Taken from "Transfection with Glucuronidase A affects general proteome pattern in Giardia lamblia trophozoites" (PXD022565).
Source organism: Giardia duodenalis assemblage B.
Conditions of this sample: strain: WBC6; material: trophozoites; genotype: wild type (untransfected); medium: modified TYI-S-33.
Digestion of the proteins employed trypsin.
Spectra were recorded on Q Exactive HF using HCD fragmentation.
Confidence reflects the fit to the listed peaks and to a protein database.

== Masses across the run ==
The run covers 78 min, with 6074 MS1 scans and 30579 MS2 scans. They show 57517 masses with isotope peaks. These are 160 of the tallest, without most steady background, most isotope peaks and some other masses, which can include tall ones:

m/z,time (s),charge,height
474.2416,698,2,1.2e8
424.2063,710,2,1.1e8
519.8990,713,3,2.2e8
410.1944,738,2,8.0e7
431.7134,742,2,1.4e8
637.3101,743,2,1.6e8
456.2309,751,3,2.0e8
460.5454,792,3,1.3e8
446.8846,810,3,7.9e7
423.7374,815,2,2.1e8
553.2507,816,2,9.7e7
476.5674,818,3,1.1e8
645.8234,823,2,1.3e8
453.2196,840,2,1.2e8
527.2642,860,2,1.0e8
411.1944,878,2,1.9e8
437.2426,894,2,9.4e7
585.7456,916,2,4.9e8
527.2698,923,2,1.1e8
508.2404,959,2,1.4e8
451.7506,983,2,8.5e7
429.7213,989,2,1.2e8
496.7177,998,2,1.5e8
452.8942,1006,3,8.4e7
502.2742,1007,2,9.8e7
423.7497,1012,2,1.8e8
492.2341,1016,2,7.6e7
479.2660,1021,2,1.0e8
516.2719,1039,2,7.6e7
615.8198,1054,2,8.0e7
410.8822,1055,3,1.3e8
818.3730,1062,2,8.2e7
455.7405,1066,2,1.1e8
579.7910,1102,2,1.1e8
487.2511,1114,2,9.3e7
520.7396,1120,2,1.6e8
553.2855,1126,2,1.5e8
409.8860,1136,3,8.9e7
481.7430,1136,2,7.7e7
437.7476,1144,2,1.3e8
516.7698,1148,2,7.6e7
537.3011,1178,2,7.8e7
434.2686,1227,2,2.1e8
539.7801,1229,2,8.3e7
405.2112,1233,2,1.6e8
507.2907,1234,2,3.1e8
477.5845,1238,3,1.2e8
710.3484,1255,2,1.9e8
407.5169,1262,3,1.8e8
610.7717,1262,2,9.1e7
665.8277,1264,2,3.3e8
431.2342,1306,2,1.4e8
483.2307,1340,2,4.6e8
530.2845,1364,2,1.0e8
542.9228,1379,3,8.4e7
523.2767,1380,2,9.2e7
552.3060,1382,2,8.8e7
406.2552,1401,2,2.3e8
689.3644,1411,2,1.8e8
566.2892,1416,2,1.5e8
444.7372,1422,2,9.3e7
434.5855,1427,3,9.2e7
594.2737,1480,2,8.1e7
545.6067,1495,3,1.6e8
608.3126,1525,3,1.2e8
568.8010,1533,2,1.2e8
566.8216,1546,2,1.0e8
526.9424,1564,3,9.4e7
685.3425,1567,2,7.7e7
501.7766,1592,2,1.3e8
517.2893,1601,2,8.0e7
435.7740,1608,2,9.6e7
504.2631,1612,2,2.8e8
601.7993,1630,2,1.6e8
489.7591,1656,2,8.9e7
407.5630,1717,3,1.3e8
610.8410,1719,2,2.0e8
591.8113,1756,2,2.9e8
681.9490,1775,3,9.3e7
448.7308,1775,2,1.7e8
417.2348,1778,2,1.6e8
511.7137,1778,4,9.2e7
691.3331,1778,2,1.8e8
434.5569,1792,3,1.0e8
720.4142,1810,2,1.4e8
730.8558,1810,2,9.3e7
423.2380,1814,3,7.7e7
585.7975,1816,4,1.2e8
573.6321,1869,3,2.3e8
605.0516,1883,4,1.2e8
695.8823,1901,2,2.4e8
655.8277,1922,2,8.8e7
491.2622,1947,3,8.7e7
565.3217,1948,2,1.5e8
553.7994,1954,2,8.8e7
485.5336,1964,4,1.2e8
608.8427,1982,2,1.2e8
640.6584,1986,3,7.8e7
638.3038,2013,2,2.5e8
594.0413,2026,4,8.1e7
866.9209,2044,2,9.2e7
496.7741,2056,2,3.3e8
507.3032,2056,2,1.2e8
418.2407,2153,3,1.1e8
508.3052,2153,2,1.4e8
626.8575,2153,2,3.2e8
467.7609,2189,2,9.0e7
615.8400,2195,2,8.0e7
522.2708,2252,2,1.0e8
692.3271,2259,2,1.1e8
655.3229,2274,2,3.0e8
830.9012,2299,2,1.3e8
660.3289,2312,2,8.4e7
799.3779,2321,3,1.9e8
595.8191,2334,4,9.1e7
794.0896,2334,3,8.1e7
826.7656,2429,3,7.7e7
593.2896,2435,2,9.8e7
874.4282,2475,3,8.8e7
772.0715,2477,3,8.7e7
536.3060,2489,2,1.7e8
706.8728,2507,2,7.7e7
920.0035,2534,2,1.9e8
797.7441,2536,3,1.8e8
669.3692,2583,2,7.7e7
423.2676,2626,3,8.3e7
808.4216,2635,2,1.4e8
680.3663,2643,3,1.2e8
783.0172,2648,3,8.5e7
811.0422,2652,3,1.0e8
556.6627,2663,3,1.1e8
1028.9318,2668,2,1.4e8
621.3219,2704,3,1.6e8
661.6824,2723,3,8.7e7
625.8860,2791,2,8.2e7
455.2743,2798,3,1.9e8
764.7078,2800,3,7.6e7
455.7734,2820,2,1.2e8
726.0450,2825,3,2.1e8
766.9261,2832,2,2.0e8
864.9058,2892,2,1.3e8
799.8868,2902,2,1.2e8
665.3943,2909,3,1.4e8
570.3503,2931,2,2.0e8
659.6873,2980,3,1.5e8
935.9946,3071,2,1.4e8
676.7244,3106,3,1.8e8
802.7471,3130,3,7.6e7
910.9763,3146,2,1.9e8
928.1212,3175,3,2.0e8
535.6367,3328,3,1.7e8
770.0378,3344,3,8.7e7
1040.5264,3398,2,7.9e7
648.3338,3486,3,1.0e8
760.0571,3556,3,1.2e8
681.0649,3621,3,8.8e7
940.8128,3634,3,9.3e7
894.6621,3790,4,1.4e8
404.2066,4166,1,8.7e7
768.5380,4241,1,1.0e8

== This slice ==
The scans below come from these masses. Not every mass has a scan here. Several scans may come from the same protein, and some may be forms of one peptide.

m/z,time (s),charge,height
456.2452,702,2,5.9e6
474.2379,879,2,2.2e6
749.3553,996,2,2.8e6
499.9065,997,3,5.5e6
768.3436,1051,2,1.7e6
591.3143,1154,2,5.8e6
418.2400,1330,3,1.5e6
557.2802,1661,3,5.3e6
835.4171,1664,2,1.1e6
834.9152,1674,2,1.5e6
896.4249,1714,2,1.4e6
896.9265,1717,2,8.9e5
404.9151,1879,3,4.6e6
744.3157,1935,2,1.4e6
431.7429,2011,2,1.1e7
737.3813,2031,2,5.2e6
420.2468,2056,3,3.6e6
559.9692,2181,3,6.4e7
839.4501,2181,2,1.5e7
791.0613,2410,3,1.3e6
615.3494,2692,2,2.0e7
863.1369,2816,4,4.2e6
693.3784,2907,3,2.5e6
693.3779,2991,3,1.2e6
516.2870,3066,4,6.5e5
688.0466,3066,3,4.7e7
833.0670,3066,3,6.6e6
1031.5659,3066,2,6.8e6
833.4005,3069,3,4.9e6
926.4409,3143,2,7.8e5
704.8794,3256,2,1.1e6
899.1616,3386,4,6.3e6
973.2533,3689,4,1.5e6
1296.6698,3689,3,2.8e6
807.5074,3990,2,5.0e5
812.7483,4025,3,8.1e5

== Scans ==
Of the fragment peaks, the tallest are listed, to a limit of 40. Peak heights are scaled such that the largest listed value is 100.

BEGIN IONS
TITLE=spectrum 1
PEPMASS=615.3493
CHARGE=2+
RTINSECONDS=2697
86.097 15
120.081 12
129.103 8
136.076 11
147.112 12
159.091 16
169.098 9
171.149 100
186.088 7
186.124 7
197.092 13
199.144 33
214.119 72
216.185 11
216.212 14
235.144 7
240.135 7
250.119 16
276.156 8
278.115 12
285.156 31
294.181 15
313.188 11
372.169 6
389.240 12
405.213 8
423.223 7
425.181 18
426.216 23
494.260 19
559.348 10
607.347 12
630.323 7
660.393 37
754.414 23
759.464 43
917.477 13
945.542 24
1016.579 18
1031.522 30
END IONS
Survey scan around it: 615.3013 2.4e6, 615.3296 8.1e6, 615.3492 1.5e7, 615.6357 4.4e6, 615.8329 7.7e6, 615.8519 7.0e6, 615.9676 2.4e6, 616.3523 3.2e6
Hits:
* VNAWVTGLLEK (prob. 0.99)
Peak annotations:
immonium L/I: 86.097
y1-H2O: 129.103
y1: 147.112
immonium W: 159.091
internal NA: 186.088
a2: 186.124
b2-NH3: 197.092
b2: 214.119
y2: 276.156
b3: 285.156
internal NAW: 372.169
y3: 389.240
y5: 559.348
y6: 660.393
y7: 759.464
y8: 945.542
y9: 1016.579
Probably mixed in: VVNYFIAEFK, 2+, precursor 615.33. Ions: b2 199.144, y2 294.181, b3 313.188, y3 423.223, y4 494.260, y5 607.347, y6 754.414, y7 917.477, y8 1031.522

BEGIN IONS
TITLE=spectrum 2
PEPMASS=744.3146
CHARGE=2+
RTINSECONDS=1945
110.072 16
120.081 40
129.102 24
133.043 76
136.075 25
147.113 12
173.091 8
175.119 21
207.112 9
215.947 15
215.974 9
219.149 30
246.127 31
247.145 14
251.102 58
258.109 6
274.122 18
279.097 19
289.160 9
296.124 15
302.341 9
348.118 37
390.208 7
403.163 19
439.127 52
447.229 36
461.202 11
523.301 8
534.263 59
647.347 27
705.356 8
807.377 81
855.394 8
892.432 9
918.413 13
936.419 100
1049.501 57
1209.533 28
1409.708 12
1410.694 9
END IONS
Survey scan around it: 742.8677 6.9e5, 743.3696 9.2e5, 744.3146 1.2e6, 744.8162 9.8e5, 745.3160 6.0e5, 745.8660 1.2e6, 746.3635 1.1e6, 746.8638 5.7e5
Hits:
* DYC(cam)LEC(cam)LSGTNR (prob. 0.99)
Peak annotations:
immonium C(cam): 133.043
immonium Y: 136.075
y1: 175.119
internal C(cam)L-CO: 246.127
a2: 251.102
internal C(cam)L: 274.122
b2: 279.097
y2: 289.160
y3: 390.208
internal C(cam)LE: 403.163
b3: 439.127
y4: 447.229
y5: 534.263
y6: 647.347
y7: 807.377
y8-H2O: 918.413
y8: 936.419
y9: 1049.501
y10: 1209.533

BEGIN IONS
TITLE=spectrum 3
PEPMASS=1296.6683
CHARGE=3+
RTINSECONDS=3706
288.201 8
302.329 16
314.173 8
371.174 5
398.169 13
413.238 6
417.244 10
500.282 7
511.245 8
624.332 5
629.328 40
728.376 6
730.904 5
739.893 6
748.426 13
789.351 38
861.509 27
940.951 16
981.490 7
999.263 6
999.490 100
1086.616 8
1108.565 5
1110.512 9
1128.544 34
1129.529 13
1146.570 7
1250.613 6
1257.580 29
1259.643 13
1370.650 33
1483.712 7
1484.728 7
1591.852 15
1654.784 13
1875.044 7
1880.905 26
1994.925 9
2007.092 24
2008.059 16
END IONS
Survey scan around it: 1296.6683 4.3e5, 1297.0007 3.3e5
Hits:
* AEIVVVHLPQGTSFLTSLNPEGNLLEEPIC(cam)PDELR at M+1 (prob. 0.85)
* AEIVVVHLPQGTSFLTSLN(deam)PEGNLLEEPIC(cam)PDELR (prob. 0.15)
The 1 Da shift has two readings: isotope or deamidation.
Peak annotations, taking the likeliest candidate:
y2: 288.201
b3: 314.173
internal PIC(cam): 371.174
b4: 413.238
y3: 417.244
internal PEGNL: 511.245
internal PEGNLL: 624.332
y5: 629.328
b14-H2O^2+: 730.904
b14^2+: 739.893
b7: 748.426
y6: 789.351
b8: 861.509
y16^2+: 940.951
y8-H2O: 981.490
y8: 999.490
b10: 1086.616
b21-NH3^2+: 1108.565
y9-H2O: 1110.512
y9: 1128.544
y10: 1257.580
y11: 1370.650
y12: 1483.712
y12 13C: 1484.728
b15: 1591.852
y14: 1654.784
b18-H2O: 1875.044
y16: 1880.905
y17: 1994.925
b19: 2007.092

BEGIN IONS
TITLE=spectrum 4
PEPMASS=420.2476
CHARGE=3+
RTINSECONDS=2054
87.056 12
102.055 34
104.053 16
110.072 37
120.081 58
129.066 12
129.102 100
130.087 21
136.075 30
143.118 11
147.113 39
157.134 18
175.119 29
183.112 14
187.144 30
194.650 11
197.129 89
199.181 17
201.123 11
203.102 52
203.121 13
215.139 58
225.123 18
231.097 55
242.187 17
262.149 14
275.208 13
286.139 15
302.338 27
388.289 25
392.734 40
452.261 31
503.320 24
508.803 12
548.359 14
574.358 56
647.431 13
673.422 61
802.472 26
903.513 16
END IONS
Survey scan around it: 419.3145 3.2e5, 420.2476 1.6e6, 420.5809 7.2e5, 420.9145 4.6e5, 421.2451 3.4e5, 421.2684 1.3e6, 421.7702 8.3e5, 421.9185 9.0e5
Hits:
* ELLTEVADLKK (prob. 0.99)
Peak annotations:
a1: 102.055
y1-H2O: 129.102
y1-NH3: 130.087
y1: 147.113
y3^2+: 194.650
internal TE-CO: 203.102
a2: 215.139
b2-H2O: 225.123
internal TE: 231.097
internal LK: 242.187
y2: 275.208
internal VAD: 286.139
y3: 388.289
y7-H2O^2+: 392.734
y8^2+: 452.261
y4: 503.320
y9^2+: 508.803
y5: 574.358
y6: 673.422
y7: 802.472
y8: 903.513

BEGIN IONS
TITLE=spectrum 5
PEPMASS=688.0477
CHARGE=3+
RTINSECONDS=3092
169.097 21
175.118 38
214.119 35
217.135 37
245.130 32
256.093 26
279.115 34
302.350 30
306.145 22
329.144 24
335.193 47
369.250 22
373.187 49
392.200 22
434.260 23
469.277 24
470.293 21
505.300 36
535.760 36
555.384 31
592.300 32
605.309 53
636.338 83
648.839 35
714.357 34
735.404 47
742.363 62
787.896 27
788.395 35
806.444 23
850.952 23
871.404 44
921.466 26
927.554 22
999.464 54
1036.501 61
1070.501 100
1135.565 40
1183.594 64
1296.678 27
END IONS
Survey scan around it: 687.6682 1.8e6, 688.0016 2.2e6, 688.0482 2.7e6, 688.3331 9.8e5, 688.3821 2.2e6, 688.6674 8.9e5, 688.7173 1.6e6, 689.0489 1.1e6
Hits:
* LKVLTPFQVDDAVMAVTSK (prob. 0.99)
Peak annotations:
y3: 335.193
internal PFQ: 373.187
y4: 434.260
y5: 505.300
b5: 555.384
y6: 636.338
y7: 735.404
y8: 806.444
y9: 921.466
b8: 927.554
y10: 1036.501
y11: 1135.565
Probably mixed in: GGVDSAFMLLAQEHGLMER, 3+, precursor 687.67. Ions: y1 175.118, b3 214.119, b4 329.144, y5 605.309, y6 742.363, y7 871.404, y8 999.464, y9 1070.501, y10 1183.594, y11 1296.678

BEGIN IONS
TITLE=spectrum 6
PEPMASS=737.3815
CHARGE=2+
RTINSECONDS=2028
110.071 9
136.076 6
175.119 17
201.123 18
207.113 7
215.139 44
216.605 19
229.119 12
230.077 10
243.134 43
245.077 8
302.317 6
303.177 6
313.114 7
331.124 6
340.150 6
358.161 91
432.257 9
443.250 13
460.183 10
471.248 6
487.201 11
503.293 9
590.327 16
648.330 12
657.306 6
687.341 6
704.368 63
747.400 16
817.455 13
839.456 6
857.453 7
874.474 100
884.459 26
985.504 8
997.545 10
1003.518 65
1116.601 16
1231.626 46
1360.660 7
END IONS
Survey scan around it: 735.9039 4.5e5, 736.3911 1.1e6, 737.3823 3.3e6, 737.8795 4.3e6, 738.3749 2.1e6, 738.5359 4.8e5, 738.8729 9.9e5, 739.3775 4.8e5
Hits:
* IEDLEGINSSLQR (prob. 0.99)
Peak annotations:
y1: 175.119
internal SL: 201.123
a2: 215.139
internal DL: 229.119
b2: 243.134
internal ED: 245.077
y2: 303.177
b3-H2O: 340.150
b3: 358.161
a4: 443.250
b4: 471.248
internal EDLE: 487.201
y4: 503.293
y5: 590.327
b6: 657.306
y6-NH3: 687.341
y6: 704.368
y7: 817.455
y8-NH3: 857.453
y8: 874.474
y9-H2O: 985.504
y9: 1003.518
y10: 1116.601
y11: 1231.626
y12: 1360.660
Probably mixed in: NDTFIHVTDLSGR, 2+, precursor 737.87. Ions: b2 230.077, b3 331.124, y4 432.257, y6 648.330, y7 747.400, y8 884.459, y9 997.545

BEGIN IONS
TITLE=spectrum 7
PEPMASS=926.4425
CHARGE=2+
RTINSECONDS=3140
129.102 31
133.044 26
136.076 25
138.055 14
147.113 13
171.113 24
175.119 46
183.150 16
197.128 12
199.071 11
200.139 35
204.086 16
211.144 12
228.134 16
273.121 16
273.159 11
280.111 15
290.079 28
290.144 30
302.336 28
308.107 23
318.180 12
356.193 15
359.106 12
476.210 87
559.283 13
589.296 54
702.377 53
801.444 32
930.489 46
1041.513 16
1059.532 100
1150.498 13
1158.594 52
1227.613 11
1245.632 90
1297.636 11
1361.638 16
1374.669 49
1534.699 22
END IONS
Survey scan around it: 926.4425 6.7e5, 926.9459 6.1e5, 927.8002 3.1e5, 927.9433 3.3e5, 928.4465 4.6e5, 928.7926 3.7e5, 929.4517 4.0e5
Hits:
* IGFC(cam)ESVEEVLIGEDR (prob. 0.99)
Peak annotations:
immonium C(cam): 133.044
b2: 171.113
y1: 175.119
y2-NH3: 273.121
internal FC(cam)-CO: 280.111
internal C(cam)E: 290.079
y2: 290.144
internal FC(cam): 308.107
b3: 318.180
y4: 476.210
y5: 589.296
y6: 702.377
y7: 801.444
y8: 930.489
y9-H2O: 1041.513
y9: 1059.532
b10: 1150.498
y10: 1158.594
y11-H2O: 1227.613
y11: 1245.632
y12: 1374.669
y13: 1534.699

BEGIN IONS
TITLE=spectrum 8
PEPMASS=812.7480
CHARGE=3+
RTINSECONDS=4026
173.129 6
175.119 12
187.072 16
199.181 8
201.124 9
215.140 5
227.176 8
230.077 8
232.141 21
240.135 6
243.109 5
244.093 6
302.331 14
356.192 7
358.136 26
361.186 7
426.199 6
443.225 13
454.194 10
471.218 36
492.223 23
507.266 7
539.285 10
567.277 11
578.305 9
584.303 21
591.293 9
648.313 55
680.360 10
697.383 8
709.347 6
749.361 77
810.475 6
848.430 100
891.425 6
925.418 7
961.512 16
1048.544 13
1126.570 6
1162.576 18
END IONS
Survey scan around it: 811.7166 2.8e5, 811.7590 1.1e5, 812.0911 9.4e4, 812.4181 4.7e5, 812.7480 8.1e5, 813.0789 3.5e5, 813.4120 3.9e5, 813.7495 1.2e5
Hits:
* DAGNIILLDNSFNSIVTGVMEGR at M+1 (prob. 0.99)
Peak annotations:
internal SI-CO: 173.129
y1: 175.119
b2: 187.072
internal II-CO: 199.181
internal SI: 201.124
internal II: 227.176
internal DN: 230.077
y2: 232.141
internal AGN: 243.109
b3: 244.093
internal AGNI: 356.192
b4: 358.136
y3: 361.186
a5: 443.225
b5-NH3: 454.194
b5: 471.218
y4: 492.223
b6-NH3: 567.277
b6: 584.303
y5: 591.293
y6: 648.313
b7-NH3: 680.360
b7: 697.383
y7: 749.361
b8: 810.475
y8: 848.430
y9: 961.512
y10: 1048.544
b11: 1126.570

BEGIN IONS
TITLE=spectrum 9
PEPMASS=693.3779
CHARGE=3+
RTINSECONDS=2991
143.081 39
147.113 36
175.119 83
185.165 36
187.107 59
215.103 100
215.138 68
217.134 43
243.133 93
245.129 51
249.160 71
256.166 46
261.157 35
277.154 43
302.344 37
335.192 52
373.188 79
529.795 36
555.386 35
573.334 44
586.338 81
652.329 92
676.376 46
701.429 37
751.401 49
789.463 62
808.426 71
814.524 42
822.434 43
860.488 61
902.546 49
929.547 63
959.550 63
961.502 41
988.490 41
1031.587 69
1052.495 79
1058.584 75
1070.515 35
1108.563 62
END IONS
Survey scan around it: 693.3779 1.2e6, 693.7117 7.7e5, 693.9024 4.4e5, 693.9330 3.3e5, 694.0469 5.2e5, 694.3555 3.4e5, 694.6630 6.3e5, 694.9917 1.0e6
Against scan 5, the neutral mass is about 15.99 Da heavier. Shared peaks include scan 5's b5 and y3. Shifted by that mass: that scan's y6 to 652.329, y7 to 751.401, y8 to 822.434, y10 to 1052.495.
Hits:
* LKVLTPFQVDDAVM(ox)AVTSK (prob. 0.90)
Peak annotations:
y1: 147.113
y3: 335.192
b5: 555.386
y6: 652.329
y7: 751.401
y8: 822.434
y10-CH4SO: 988.490
y10: 1052.495
Probably mixed in: ELIELIQYPIR, 2+, precursor 693.90. Ions: y1 175.119, b2 243.133, y5 676.376, y6 789.463, y7 902.546, y8 1031.587

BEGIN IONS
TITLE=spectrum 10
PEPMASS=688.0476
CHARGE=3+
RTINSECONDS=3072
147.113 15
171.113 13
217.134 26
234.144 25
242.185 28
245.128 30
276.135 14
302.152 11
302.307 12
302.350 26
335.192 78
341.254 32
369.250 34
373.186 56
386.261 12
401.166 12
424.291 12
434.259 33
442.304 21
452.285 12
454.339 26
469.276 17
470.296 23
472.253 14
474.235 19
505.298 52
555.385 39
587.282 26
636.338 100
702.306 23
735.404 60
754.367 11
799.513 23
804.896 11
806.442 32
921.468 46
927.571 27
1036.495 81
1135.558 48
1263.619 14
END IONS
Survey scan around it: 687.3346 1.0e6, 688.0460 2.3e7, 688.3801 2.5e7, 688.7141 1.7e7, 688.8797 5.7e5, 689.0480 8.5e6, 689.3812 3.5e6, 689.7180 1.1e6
Same precursor as scan 5 and at about the same time. Recurring here: scan 5's y4, y5, y6, y7, y8, y9, y10 and y11.
Hits:
* LKVLTPFQVDDAVMAVTSK (prob. 0.99)
Peak annotations:
y1: 147.113
internal AV: 171.113
internal PF-CO: 217.134
y2: 234.144
b2: 242.185
internal PF: 245.128
internal FQ: 276.135
internal AVM: 302.152
y3: 335.192
b3: 341.254
internal PFQ: 373.186
internal VDDA: 401.166
y4: 434.259
internal KVLT: 442.304
b4: 454.339
internal PFQV: 472.253
internal TPFQ: 474.235
y5: 505.298
b5: 555.385
internal PFQVD: 587.282
y6: 636.338
internal PFQVDD: 702.306
y7: 735.404
y14^2+: 754.367
b7: 799.513
y15^2+: 804.896
y8: 806.442
y9: 921.468
b8: 927.571
y10: 1036.495
y11: 1135.558
y12: 1263.619

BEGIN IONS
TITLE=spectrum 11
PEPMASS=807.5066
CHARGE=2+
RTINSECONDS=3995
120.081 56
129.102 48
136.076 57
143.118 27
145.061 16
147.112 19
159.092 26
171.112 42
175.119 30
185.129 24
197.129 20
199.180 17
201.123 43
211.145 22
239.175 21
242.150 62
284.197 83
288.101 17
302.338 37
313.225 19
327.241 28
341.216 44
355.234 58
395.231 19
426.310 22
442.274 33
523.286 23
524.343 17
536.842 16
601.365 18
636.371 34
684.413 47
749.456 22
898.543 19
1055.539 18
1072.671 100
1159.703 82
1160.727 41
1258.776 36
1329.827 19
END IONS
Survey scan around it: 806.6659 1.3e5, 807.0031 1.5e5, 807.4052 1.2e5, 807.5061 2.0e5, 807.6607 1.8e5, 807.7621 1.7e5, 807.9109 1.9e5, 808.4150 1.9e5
Hits:
* LGIAVSPLIILQTFK at M+1 (prob. 0.99)
Peak annotations:
immonium F: 120.081
y1-H2O: 129.102
a2: 143.118
y1: 147.112
b2: 171.112
internal IA: 185.129
internal PL: 211.145
internal LQ: 242.150
b3: 284.197
a4: 327.241
internal GIAV: 341.216
b4: 355.234
y3: 395.231
y4: 523.286
y9^2+: 536.842
y5: 636.371
y6: 749.456
y9: 1072.671
y10: 1159.703
y11: 1258.776

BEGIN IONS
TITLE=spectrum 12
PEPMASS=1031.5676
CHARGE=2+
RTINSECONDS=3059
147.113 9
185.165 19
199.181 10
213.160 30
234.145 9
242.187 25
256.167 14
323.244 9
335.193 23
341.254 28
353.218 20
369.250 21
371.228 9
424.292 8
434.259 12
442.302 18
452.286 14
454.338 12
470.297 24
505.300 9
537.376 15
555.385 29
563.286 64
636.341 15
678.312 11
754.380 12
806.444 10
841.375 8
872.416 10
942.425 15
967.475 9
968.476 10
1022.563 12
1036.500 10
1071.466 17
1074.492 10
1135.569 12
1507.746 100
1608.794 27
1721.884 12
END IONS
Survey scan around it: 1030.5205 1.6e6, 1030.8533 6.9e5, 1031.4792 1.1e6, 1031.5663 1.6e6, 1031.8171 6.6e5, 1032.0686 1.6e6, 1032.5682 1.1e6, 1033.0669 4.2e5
Same neutral mass as scan 10, at another charge and at about the same time. The peaks in common include that scan's y3, y4, y5, y6, y8, y10, y11 and y14^2+.
Hits:
* LKVLTPFQVDDAVMAVTSK (prob. 0.99)
Peak annotations:
y1: 147.113
internal VL-CO: 185.165
internal VL: 213.160
y2: 234.145
b2: 242.187
b3-H2O: 323.244
y3: 335.193
b3: 341.254
y4: 434.259
internal KVLT: 442.302
b4: 454.338
y5: 505.300
b5-H2O: 537.376
b5: 555.385
y6: 636.341
y14^2+: 754.380
y8: 806.444
parent-H2O^2+: 1022.563
y10: 1036.500
y11: 1135.569
y14: 1507.746
y15: 1608.794
y16: 1721.884

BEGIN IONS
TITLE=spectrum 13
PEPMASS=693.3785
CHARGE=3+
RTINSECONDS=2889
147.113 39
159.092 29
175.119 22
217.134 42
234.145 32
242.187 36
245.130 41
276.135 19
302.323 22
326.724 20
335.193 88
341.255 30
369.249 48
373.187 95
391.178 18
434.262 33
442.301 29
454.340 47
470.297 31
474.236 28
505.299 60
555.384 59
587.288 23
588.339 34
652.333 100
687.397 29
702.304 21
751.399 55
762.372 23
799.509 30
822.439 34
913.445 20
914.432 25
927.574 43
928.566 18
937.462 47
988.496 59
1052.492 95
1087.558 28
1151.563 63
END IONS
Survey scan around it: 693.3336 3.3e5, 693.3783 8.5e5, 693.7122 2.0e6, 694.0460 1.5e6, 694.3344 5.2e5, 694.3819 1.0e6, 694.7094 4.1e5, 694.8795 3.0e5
Same precursor as scan 9, but 2 min earlier. Recurring here: scan 9's b5, y1, y3, y6, y7, y8 and y10.
Hits:
* LKVLTPFQVDDAVM(ox)AVTSK (prob. 0.99)
Peak annotations:
y1: 147.113
y3-H2O^2+: 159.092
internal PF-CO: 217.134
y2: 234.145
b2: 242.187
internal PF: 245.130
internal FQ: 276.135
b6^2+: 326.724
y3: 335.193
b3: 341.255
internal PFQ: 373.187
y4: 434.262
internal KVLT: 442.301
b4: 454.340
internal TPFQ: 474.236
y5: 505.299
b5: 555.384
y6-CH4SO: 588.339
y6: 652.333
internal PFQVDD: 702.304
y7: 751.399
y14^2+: 762.372
b7: 799.509
y8: 822.439
b8: 927.574
y9: 937.462
y10-CH4SO: 988.496
y10: 1052.492
y11-CH4SO: 1087.558
y11: 1151.563

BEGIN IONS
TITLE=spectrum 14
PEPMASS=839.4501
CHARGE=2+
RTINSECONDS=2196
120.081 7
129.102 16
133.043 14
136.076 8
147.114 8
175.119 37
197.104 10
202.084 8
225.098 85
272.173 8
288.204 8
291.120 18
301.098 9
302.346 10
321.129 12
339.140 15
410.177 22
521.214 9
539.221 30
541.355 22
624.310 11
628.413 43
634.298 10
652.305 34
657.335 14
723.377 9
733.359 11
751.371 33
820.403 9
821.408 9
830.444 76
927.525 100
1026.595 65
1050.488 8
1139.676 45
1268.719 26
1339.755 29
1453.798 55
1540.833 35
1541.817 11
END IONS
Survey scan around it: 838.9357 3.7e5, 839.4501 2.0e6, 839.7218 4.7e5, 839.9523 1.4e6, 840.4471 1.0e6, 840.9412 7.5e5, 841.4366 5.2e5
Hits:
* HSNAELVSPDQIVLR (prob. 0.99)
Peak annotations:
y1: 175.119
a2: 197.104
internal SN: 202.084
b2: 225.098
y2: 288.204
b3-H2O: 321.129
b3: 339.140
b4: 410.177
b5-H2O: 521.214
b5: 539.221
a6: 624.310
y5: 628.413
b6-H2O: 634.298
b6: 652.305
a7: 723.377
b7-H2O: 733.359
b7: 751.371
parent-H2O^2+: 830.444
y8: 927.525
y9: 1026.595
b10: 1050.488
y10: 1139.676
y11: 1268.719
y12: 1339.755
y13: 1453.798
y14: 1540.833

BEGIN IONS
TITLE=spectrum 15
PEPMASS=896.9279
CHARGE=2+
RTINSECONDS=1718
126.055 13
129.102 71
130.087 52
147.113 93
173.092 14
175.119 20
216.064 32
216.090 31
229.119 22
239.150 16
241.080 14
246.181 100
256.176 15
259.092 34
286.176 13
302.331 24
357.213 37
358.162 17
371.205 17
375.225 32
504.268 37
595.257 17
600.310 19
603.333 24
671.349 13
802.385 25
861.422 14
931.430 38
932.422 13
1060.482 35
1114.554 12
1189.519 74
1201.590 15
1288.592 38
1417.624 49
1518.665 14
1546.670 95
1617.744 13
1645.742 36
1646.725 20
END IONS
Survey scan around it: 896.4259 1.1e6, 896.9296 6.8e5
Hits:
* VRDTQAMEEEVEEVK at M+1 (prob. 0.99)
Peak annotations:
y1-H2O: 129.102
y1-NH3: 130.087
y1: 147.113
internal EV: 229.119
b2-NH3: 239.150
internal EE-H2O: 241.080
y2: 246.181
b2: 256.176
internal EE: 259.092
y3-H2O: 357.213
internal EEV: 358.162
b3: 371.205
y3: 375.225
y4: 504.268
b10^2+: 595.257
b5: 600.310
y5: 603.333
b6: 671.349
b7: 802.385
y7: 861.422
b8: 931.430
b9: 1060.482
b10: 1189.519
b11: 1288.592
b12: 1417.624
y13-H2O: 1518.665
b13: 1546.670
a14: 1617.744
b14: 1645.742

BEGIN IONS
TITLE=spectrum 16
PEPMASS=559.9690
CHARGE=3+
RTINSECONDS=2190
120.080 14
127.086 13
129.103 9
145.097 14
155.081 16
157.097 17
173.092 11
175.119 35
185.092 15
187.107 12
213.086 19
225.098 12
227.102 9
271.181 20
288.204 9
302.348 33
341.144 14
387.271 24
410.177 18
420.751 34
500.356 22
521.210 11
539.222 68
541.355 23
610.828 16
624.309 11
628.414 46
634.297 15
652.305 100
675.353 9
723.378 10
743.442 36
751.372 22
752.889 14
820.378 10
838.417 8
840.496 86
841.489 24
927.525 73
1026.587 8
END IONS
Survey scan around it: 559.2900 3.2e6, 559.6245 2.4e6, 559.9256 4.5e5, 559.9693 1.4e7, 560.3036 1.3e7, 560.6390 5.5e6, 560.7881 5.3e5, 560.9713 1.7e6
The same neutral mass as scan 14, at another charge and at about the same time. The peaks in common include scan 14's b5, b6, b7, y1, y2, y5, y8 and y9.
Hits:
* HSNAELVSPDQIVLR (prob. 0.99)
Peak annotations:
internal SP-CO: 157.097
y1: 175.119
internal SP: 185.092
internal VS: 187.107
internal PD: 213.086
b2: 225.098
y2: 288.204
internal PDQ: 341.144
y3: 387.271
b4: 410.177
y7^2+: 420.751
y4: 500.356
b5-H2O: 521.210
b5: 539.222
a6: 624.309
y5: 628.414
b6-H2O: 634.297
b6: 652.305
a7: 723.378
y6: 743.442
b7: 751.372
y7: 840.496
y8: 927.525
y9: 1026.587

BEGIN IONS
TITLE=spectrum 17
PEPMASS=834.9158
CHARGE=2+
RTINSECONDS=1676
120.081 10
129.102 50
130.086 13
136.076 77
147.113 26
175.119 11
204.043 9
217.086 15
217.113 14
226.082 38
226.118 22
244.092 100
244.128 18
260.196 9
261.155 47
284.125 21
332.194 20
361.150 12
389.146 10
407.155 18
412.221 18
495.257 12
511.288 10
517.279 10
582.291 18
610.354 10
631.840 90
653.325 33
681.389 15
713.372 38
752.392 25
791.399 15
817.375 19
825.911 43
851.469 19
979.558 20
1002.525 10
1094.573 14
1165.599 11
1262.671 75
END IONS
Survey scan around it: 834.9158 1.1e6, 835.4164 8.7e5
Hits:
* ENYPADKVVASYANK (prob. 0.99)
Peak annotations:
y1-H2O: 129.102
y1-NH3: 130.086
immonium Y: 136.076
y1: 147.113
b2-H2O: 226.082
b2: 244.092
y2-NH3: 244.128
y2: 261.155
internal PAD: 284.125
y3: 332.194
b3-H2O: 389.146
b3: 407.155
internal PADK: 412.221
y4: 495.257
internal PADKV: 511.288
y5: 582.291
internal PADKVV: 610.354
y12^2+: 631.840
y6: 653.325
y13^2+: 713.372
y7: 752.392
parent-H2O^2+: 825.911
y8: 851.469
y9: 979.558
y12: 1262.671

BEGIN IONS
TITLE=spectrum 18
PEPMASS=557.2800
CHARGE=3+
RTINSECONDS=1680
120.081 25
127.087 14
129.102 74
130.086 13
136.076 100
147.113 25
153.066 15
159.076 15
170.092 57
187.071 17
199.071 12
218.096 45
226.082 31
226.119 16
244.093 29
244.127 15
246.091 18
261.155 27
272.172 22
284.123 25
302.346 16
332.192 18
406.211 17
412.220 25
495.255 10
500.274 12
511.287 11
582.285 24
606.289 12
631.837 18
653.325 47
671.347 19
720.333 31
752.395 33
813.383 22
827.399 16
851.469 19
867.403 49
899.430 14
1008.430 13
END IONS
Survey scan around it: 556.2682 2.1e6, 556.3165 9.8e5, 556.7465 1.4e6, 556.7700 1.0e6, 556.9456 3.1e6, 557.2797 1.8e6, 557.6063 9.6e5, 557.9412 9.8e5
Hits:
* ENYPADKVVASYANK at M+1 (prob. 0.99)
Peak annotations:
y1-H2O: 129.102
y1-NH3: 130.086
immonium Y: 136.076
y1: 147.113
internal AS: 159.076
internal AD: 187.071
b2-H2O: 226.082
b2: 244.093
y2-NH3: 244.127
y2: 261.155
internal PAD: 284.123
y3: 332.192
internal PADK: 412.220
y4: 495.255
internal PADKV: 511.287
y5: 582.285
y12^2+: 631.837
y6: 653.325
y7: 752.395
y8: 851.469
b8-H2O: 899.430

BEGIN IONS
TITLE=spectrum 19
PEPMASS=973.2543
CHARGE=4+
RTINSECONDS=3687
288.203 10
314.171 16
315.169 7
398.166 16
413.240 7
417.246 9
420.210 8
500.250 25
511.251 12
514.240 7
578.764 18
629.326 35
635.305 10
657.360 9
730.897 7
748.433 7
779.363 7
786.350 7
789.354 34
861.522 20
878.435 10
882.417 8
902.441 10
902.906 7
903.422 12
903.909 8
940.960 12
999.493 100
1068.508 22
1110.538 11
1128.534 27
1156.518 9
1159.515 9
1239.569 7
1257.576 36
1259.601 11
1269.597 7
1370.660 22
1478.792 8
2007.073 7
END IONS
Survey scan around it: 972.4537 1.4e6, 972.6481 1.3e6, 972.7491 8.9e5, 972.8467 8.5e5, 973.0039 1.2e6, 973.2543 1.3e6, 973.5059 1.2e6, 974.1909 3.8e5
Hits:
* AEIVVVHLPQGTSFLTSLNPEGNLLEEPIC(cam)PDELR at M+3 (prob. 0.85)
Peak annotations:
y2: 288.203
b3: 314.171
y5^2+: 315.169
internal NPEG: 398.166
b4: 413.240
y3: 417.246
y8^2+: 500.250
internal PEGNL: 511.251
y5: 629.326
b13-H2O^2+: 657.360
b14-H2O^2+: 730.897
b7: 748.433
y6: 789.354
b8: 861.522
y7: 902.441
y16^2+: 940.960
y8: 999.493
y9: 1128.534
y10-H2O: 1239.569
y10: 1257.576
y11: 1370.660
b14: 1478.792
b19: 2007.073

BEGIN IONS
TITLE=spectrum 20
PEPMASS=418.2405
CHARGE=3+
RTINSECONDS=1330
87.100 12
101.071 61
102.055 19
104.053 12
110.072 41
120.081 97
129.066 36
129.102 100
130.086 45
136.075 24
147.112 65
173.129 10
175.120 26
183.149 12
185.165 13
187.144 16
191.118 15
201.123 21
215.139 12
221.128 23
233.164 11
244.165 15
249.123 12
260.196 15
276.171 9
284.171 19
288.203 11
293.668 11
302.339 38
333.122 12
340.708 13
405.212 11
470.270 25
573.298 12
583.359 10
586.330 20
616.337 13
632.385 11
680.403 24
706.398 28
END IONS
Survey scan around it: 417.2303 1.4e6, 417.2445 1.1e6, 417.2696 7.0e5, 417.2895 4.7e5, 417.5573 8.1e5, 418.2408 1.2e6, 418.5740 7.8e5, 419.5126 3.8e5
Hits:
* FKEPAPLSVHK (prob. 0.99)
Peak annotations:
immonium E: 102.055
immonium H: 110.072
immonium F: 120.081
y1-H2O: 129.102
y1-NH3: 130.086
y1: 147.112
b2: 276.171
y2: 284.171
y6^2+: 340.708
b3: 405.212
y4: 470.270
b5: 573.298
y5: 583.359
y6: 680.403

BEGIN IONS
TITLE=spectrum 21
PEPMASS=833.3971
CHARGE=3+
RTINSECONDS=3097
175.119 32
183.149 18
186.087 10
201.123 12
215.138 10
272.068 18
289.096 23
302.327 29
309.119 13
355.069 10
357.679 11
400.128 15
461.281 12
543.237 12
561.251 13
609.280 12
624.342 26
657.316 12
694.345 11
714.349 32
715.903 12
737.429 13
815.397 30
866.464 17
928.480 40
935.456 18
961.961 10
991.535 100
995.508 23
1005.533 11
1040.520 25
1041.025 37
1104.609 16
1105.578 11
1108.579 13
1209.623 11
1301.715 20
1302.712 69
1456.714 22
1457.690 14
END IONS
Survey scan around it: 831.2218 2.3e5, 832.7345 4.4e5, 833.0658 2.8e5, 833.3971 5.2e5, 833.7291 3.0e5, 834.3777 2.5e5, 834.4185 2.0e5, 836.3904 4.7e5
Hits:
* QC(cam)QPIGQEVSC(cam)TLEELYTGKR at M+2 (prob. 0.75)
* QC(cam)Q(deam)PIGQEVSC(cam)TLEELYTGKR at M+1 (prob. 0.15)
* Q(deam)C(cam)QPIGQEVSC(cam)TLEELYTGKR at M+1 (prob. 0.05)
The 1 Da shift has two readings: isotope or deamidation.
Peak annotations, taking the likeliest candidate:
y1: 175.119
b2-NH3: 272.068
b2: 289.096
b3-NH3: 400.128
y4: 461.281
b5-H2O: 609.280
y5: 624.342
y6: 737.429
y7: 866.464
y16^2+: 935.456
y8: 995.508
y18^2+: 1040.520
y18^2+ 13C: 1041.025
y9: 1108.579
y10: 1209.623
y12: 1456.714

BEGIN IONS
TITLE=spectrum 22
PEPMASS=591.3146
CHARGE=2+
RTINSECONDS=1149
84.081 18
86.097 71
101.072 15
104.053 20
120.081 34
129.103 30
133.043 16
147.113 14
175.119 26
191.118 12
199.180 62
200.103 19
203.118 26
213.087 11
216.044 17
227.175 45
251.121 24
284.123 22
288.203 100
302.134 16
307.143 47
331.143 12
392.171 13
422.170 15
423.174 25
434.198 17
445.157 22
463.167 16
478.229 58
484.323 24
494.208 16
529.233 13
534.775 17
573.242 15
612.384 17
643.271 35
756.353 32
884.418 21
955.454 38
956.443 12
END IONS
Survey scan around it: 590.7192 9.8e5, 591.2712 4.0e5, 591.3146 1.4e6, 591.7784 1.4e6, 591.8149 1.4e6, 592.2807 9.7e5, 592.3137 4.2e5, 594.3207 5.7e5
Hits:
* LLAQINHC(cam)GR (prob. 0.85)
* LIAQINHC(cam)GR (prob. 0.15)
The sequence fits with Ile and with Leu.
Protein: NADH-dependent flavin oxidoreductase (QR46_4667, A0A132NNK4)
Peak annotations, taking the likeliest candidate:
immonium L/I: 86.097
immonium Q: 101.072
immonium C(cam): 133.043
y1: 175.119
a2: 199.180
internal AQ: 200.103
b2: 227.175
y3: 392.171
y7-NH3^2+: 434.198
y8^2+: 478.229
y4: 529.233
y9^2+: 534.775
y5: 643.271
y6: 756.353
y7: 884.418
y8: 955.454

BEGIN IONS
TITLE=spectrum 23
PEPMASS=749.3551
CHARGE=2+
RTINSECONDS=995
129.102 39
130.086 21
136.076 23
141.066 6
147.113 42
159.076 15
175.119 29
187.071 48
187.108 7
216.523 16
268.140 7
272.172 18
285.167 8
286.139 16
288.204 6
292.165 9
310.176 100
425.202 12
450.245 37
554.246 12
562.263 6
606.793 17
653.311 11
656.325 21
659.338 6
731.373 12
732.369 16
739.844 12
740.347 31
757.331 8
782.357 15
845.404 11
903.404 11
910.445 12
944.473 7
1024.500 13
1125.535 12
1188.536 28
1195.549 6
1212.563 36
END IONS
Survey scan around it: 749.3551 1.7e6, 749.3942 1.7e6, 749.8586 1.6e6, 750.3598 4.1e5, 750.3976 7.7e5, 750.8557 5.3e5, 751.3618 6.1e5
Hits:
* GEVSTNKEVEDYK (prob. 0.99)
Protein: NADH-dependent flavin oxidoreductase (QR46_4667, A0A132NNK4)
Peak annotations:
y1-H2O: 129.102
y1-NH3: 130.086
immonium Y: 136.076
y1: 147.113
a2: 159.076
b2: 187.071
internal VS: 187.108
b3: 286.139
y2-H2O: 292.165
y2: 310.176
y3: 425.202
y4: 554.246
y10^2+: 606.793
y5: 653.311
y11^2+: 656.325
parent-H2O^2+: 740.347
y6: 782.357
b8: 845.404
y7: 910.445
b9: 944.473
y8: 1024.500
y9: 1125.535
b11: 1188.536
y10-NH3: 1195.549
y10: 1212.563

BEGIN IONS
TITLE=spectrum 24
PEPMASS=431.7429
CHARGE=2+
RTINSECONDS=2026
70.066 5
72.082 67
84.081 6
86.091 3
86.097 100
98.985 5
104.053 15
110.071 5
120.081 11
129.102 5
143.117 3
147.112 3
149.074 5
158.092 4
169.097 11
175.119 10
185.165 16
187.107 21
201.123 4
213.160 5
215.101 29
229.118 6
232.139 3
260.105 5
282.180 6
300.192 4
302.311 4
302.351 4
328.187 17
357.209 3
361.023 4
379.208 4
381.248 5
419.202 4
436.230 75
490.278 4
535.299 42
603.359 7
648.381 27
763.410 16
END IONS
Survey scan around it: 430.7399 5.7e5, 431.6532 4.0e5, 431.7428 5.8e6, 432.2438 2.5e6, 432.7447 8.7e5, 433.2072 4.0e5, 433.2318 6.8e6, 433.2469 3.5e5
Hits:
* VDLVGFGR (prob. 0.99)
Protein: NADH-dependent flavin oxidoreductase (QR46_4667, A0A132NNK4)
Peak annotations:
immonium V: 72.082
immonium L/I: 86.097
immonium F: 120.081
y1-NH3: 158.092
y1: 175.119
internal LV-CO: 185.165
a2: 187.107
internal DL-CO: 201.123
internal LV: 213.160
b2: 215.101
internal DL: 229.118
y2: 232.139
a3: 300.192
b3: 328.187
y3: 379.208
y4-NH3: 419.202
y4: 436.230
y5: 535.299
y6: 648.381
y7: 763.410

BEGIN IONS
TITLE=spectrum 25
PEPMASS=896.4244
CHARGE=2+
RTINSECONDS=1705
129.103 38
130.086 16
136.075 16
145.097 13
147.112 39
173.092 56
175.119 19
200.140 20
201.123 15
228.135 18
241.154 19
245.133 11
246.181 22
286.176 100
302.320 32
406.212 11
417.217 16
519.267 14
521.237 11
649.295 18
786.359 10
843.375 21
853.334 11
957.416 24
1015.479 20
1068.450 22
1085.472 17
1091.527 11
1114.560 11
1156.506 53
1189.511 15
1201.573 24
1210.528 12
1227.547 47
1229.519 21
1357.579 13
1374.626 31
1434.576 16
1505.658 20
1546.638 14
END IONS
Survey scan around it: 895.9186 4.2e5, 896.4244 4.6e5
Hits:
* TALMFAAQNGHQDC(cam)VK at M+1 (prob. 0.90)
Peak annotations:
y1-H2O: 129.103
y1-NH3: 130.086
a2: 145.097
y1: 147.112
b2: 173.092
internal LM: 245.133
y2: 246.181
b3: 286.176
y3: 406.212
b4: 417.217
y4: 521.237
y5: 649.295
y6: 786.359
y7: 843.375
y8: 957.416
y9-NH3: 1068.450
y9: 1085.472
y10: 1156.506
y11-NH3: 1210.528
y11: 1227.547
y12-NH3: 1357.579
y12: 1374.626
y13: 1505.658

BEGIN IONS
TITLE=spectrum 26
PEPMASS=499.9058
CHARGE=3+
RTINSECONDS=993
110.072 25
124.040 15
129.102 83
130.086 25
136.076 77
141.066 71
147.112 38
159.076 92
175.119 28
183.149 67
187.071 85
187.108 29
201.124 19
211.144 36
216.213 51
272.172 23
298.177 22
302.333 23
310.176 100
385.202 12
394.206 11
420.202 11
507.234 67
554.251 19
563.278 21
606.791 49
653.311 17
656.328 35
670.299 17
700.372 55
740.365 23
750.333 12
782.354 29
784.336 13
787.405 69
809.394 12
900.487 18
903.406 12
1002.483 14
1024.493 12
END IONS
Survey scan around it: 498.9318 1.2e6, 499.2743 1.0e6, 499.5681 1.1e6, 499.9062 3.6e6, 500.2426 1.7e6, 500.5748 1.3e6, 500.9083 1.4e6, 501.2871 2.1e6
The same neutral mass as scan 23, at another charge and at about the same time. Shared peaks include scan 23's y1, y2, y4, y5, y6, y8, y10^2+ and y11^2+.
Hits:
* GEVSTNKEVEDYK (prob. 0.99)
Protein: NADH-dependent flavin oxidoreductase (QR46_4667, A0A132NNK4)
Peak annotations:
y1-H2O: 129.102
y1-NH3: 130.086
immonium Y: 136.076
y1: 147.112
a2: 159.076
b2: 187.071
internal VS: 187.108
y2: 310.176
y4: 554.251
y9^2+: 563.278
y10^2+: 606.791
y5: 653.311
y11^2+: 656.328
y6: 782.354
y8: 1024.493

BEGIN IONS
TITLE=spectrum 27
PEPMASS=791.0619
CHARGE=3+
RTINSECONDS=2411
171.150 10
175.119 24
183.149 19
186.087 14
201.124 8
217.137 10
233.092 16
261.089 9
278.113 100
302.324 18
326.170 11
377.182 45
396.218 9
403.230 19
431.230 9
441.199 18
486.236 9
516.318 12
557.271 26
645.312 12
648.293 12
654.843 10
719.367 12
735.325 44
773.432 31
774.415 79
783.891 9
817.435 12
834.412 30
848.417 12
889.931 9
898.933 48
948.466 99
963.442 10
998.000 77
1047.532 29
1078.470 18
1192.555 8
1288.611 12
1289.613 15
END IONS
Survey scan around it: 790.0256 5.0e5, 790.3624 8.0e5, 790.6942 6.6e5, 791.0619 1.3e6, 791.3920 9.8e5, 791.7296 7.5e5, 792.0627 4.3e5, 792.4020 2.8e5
Hits:
* YNVVVETEEAYTRPAGAAFQR (prob. 0.99)
Peak annotations:
y1: 175.119
b2-NH3: 261.089
b2: 278.113
b3: 377.182
y12^2+: 654.843
y13^2+: 719.367
y14^2+: 783.891
y8: 817.435
y15^2+: 834.412
y16-H2O^2+: 889.931
y16^2+: 898.933
y17^2+: 948.466
y18^2+: 998.000
y19^2+: 1047.532

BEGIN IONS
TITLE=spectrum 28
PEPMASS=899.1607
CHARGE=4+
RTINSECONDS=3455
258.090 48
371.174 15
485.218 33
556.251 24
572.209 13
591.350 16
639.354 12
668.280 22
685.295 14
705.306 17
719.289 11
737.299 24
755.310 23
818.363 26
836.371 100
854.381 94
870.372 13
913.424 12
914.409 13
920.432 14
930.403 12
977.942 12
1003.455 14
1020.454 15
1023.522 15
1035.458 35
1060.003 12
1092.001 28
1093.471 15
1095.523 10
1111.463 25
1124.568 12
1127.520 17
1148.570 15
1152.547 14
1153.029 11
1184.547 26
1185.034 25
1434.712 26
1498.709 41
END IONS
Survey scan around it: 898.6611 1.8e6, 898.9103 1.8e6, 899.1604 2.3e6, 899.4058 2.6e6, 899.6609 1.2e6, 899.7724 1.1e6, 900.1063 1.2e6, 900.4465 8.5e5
Hits: unknown
Seems to contain ions of: EMAQHASVPC(cam)INALDDFGHPLQM(ox)VC(cam)DFMTIK, 4+, precursor 898.66. Ions: y5 639.354, b6 668.280, b7 755.310, b8 854.381, y7 914.409, b10 1111.463, y12 1498.709

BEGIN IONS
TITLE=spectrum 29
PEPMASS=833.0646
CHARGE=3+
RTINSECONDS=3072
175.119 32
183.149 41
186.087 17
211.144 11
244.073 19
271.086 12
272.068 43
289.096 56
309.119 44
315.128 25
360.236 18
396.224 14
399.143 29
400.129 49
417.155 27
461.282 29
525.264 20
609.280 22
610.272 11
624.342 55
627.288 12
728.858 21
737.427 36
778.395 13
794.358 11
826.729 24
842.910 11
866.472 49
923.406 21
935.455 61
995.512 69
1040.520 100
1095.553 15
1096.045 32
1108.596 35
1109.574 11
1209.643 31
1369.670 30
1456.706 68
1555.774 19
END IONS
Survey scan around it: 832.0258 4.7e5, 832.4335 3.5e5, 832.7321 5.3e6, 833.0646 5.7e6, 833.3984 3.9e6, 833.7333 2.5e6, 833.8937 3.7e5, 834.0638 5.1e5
Hits:
* QC(cam)QPIGQEVSC(cam)TLEELYTGKR at M+1 (prob. 0.99)
Peak annotations:
y1: 175.119
internal PI-CO: 183.149
internal GQ: 186.087
internal PI: 211.144
b2-H2O: 271.086
b2-NH3: 272.068
b2: 289.096
internal GQE: 315.128
y3: 360.236
internal QPIG: 396.224
b3-H2O: 399.143
b3-NH3: 400.129
b3: 417.155
y4: 461.282
internal PIGQE: 525.264
b5-H2O: 609.280
y5: 624.342
b5: 627.288
y12^2+: 728.858
y6: 737.427
y13^2+: 778.395
b7-H2O: 794.358
parent-H2O^3+: 826.729
y14^2+: 842.910
y7: 866.472
b8-H2O: 923.406
y16^2+: 935.455
y8: 995.512
y18^2+: 1040.520
y19-H2O^2+: 1095.553
y19-NH3^2+: 1096.045
y9: 1108.596
y10: 1209.643
y11: 1369.670
y12: 1456.706
y13: 1555.774

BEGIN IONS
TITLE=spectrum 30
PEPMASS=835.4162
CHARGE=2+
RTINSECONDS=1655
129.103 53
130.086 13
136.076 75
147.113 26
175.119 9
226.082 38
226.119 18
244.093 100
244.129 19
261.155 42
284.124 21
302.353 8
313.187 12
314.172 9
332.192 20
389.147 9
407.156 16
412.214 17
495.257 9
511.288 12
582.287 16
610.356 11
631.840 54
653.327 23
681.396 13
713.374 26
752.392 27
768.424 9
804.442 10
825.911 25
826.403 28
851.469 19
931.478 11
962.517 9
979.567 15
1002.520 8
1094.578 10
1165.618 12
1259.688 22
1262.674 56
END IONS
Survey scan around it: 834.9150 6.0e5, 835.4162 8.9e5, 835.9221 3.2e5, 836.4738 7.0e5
Hits:
* ENYPADKVVASYANK at M+1 (prob. 0.99)
Peak annotations:
y1-H2O: 129.103
y1-NH3: 130.086
immonium Y: 136.076
y1: 147.113
b2-H2O: 226.082
b2: 244.093
y2-NH3: 244.129
y2: 261.155
internal PAD: 284.124
y3: 332.192
b3-H2O: 389.147
b3: 407.156
y4: 495.257
internal PADKV: 511.288
y5: 582.287
internal PADKVV: 610.356
y12^2+: 631.840
y6: 653.327
y13^2+: 713.374
y7: 752.392
parent-H2O^2+: 825.911
parent-NH3^2+: 826.403
y8: 851.469
y9: 979.567
y10: 1094.578
y11: 1165.618
y12: 1262.674

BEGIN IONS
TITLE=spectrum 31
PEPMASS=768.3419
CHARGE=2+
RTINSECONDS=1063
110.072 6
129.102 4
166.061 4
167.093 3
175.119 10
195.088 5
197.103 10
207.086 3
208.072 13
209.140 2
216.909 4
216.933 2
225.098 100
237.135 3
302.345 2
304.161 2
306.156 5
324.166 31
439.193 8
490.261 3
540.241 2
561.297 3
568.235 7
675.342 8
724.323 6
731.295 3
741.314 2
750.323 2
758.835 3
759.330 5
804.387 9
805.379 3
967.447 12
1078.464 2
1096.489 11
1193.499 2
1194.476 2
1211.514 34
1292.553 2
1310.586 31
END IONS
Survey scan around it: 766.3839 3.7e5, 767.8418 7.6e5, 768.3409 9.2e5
Hits: no peptide assigned

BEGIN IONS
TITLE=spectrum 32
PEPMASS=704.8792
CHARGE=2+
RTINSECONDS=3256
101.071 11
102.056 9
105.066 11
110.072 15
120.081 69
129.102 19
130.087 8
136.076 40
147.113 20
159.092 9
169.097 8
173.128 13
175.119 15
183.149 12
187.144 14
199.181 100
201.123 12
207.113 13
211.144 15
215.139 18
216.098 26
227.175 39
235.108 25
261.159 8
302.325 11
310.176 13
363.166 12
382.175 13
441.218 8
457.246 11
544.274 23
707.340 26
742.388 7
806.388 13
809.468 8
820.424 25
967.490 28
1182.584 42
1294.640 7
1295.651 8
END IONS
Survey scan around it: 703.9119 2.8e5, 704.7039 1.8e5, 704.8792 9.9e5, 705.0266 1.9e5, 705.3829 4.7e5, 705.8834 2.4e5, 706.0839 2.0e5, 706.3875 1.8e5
Hits:
* LLSQFLYSFYK (prob. 0.99)
Peak annotations:
immonium Q: 101.071
immonium F: 120.081
y1-H2O: 129.102
y1-NH3: 130.087
immonium Y: 136.076
y1: 147.113
internal LS-CO: 173.128
a2: 199.181
internal LS: 201.123
internal SF-CO: 207.113
internal SQ: 216.098
b2: 227.175
internal SF: 235.108
internal FL: 261.159
y2: 310.176
internal SQF: 363.166
y3: 457.246
y4: 544.274
y5: 707.340
y6: 820.424
y7: 967.490
y9: 1182.584

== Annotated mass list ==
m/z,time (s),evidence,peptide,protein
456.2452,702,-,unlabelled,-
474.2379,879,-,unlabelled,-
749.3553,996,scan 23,GEVSTNKEVEDYK,NADH-dependent flavin oxidoreductase (A0A132NNK4)
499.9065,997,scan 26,GEVSTNKEVEDYK,NADH-dependent flavin oxidoreductase (A0A132NNK4)
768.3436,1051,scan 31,unlabelled,-
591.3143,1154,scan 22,LLAQINHC(cam)GR,NADH-dependent flavin oxidoreductase (A0A132NNK4)
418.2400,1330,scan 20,FKEPAPLSVHK,-
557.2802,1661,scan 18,ENYPADKVVASYANK at M+1,-
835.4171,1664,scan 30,ENYPADKVVASYANK at M+1,-
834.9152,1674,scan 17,ENYPADKVVASYANK,-
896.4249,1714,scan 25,TALMFAAQNGHQDC(cam)VK at M+1,-
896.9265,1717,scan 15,VRDTQAMEEEVEEVK at M+1,-
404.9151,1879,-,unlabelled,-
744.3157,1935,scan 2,DYC(cam)LEC(cam)LSGTNR,-
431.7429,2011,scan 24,VDLVGFGR,NADH-dependent flavin oxidoreductase (A0A132NNK4)
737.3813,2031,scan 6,IEDLEGINSSLQR,-
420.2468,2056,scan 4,ELLTEVADLKK,-
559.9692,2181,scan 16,HSNAELVSPDQIVLR,-
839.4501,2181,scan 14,HSNAELVSPDQIVLR,-
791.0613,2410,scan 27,YNVVVETEEAYTRPAGAAFQR,-
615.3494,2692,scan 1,VNAWVTGLLEK,-
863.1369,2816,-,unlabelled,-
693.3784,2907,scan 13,LKVLTPFQVDDAVM(ox)AVTSK,-
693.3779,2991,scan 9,LKVLTPFQVDDAVM(ox)AVTSK,-
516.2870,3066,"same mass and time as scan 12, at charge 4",LKVLTPFQVDDAVMAVTSK,-
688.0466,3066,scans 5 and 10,LKVLTPFQVDDAVMAVTSK,-
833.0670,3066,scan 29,QC(cam)QPIGQEVSC(cam)TLEELYTGKR at M+1,-
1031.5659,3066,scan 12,LKVLTPFQVDDAVMAVTSK,-
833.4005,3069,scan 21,QC(cam)QPIGQEVSC(cam)TLEELYTGKR at M+2 (uncertain),-
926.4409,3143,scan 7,IGFC(cam)ESVEEVLIGEDR,-
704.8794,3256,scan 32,LLSQFLYSFYK,-
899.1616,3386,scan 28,unlabelled,-
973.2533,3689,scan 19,AEIVVVHLPQGTSFLTSLNPEGNLLEEPIC(cam)PDELR at M+3,-
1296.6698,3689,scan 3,AEIVVVHLPQGTSFLTSLNPEGNLLEEPIC(cam)PDELR at M+1,-
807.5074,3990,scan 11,LGIAVSPLIILQTFK at M+1,-
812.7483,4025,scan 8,DAGNIILLDNSFNSIVTGVMEGR at M+1,-

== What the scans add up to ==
- Scans 22, 23, 24 and 26: 3 peptides of NADH-dependent flavin oxidoreductase (QR46_4667, A0A132NNK4). These scans cover residues 107-116, 335-342 and 401-413 of its 429 residues.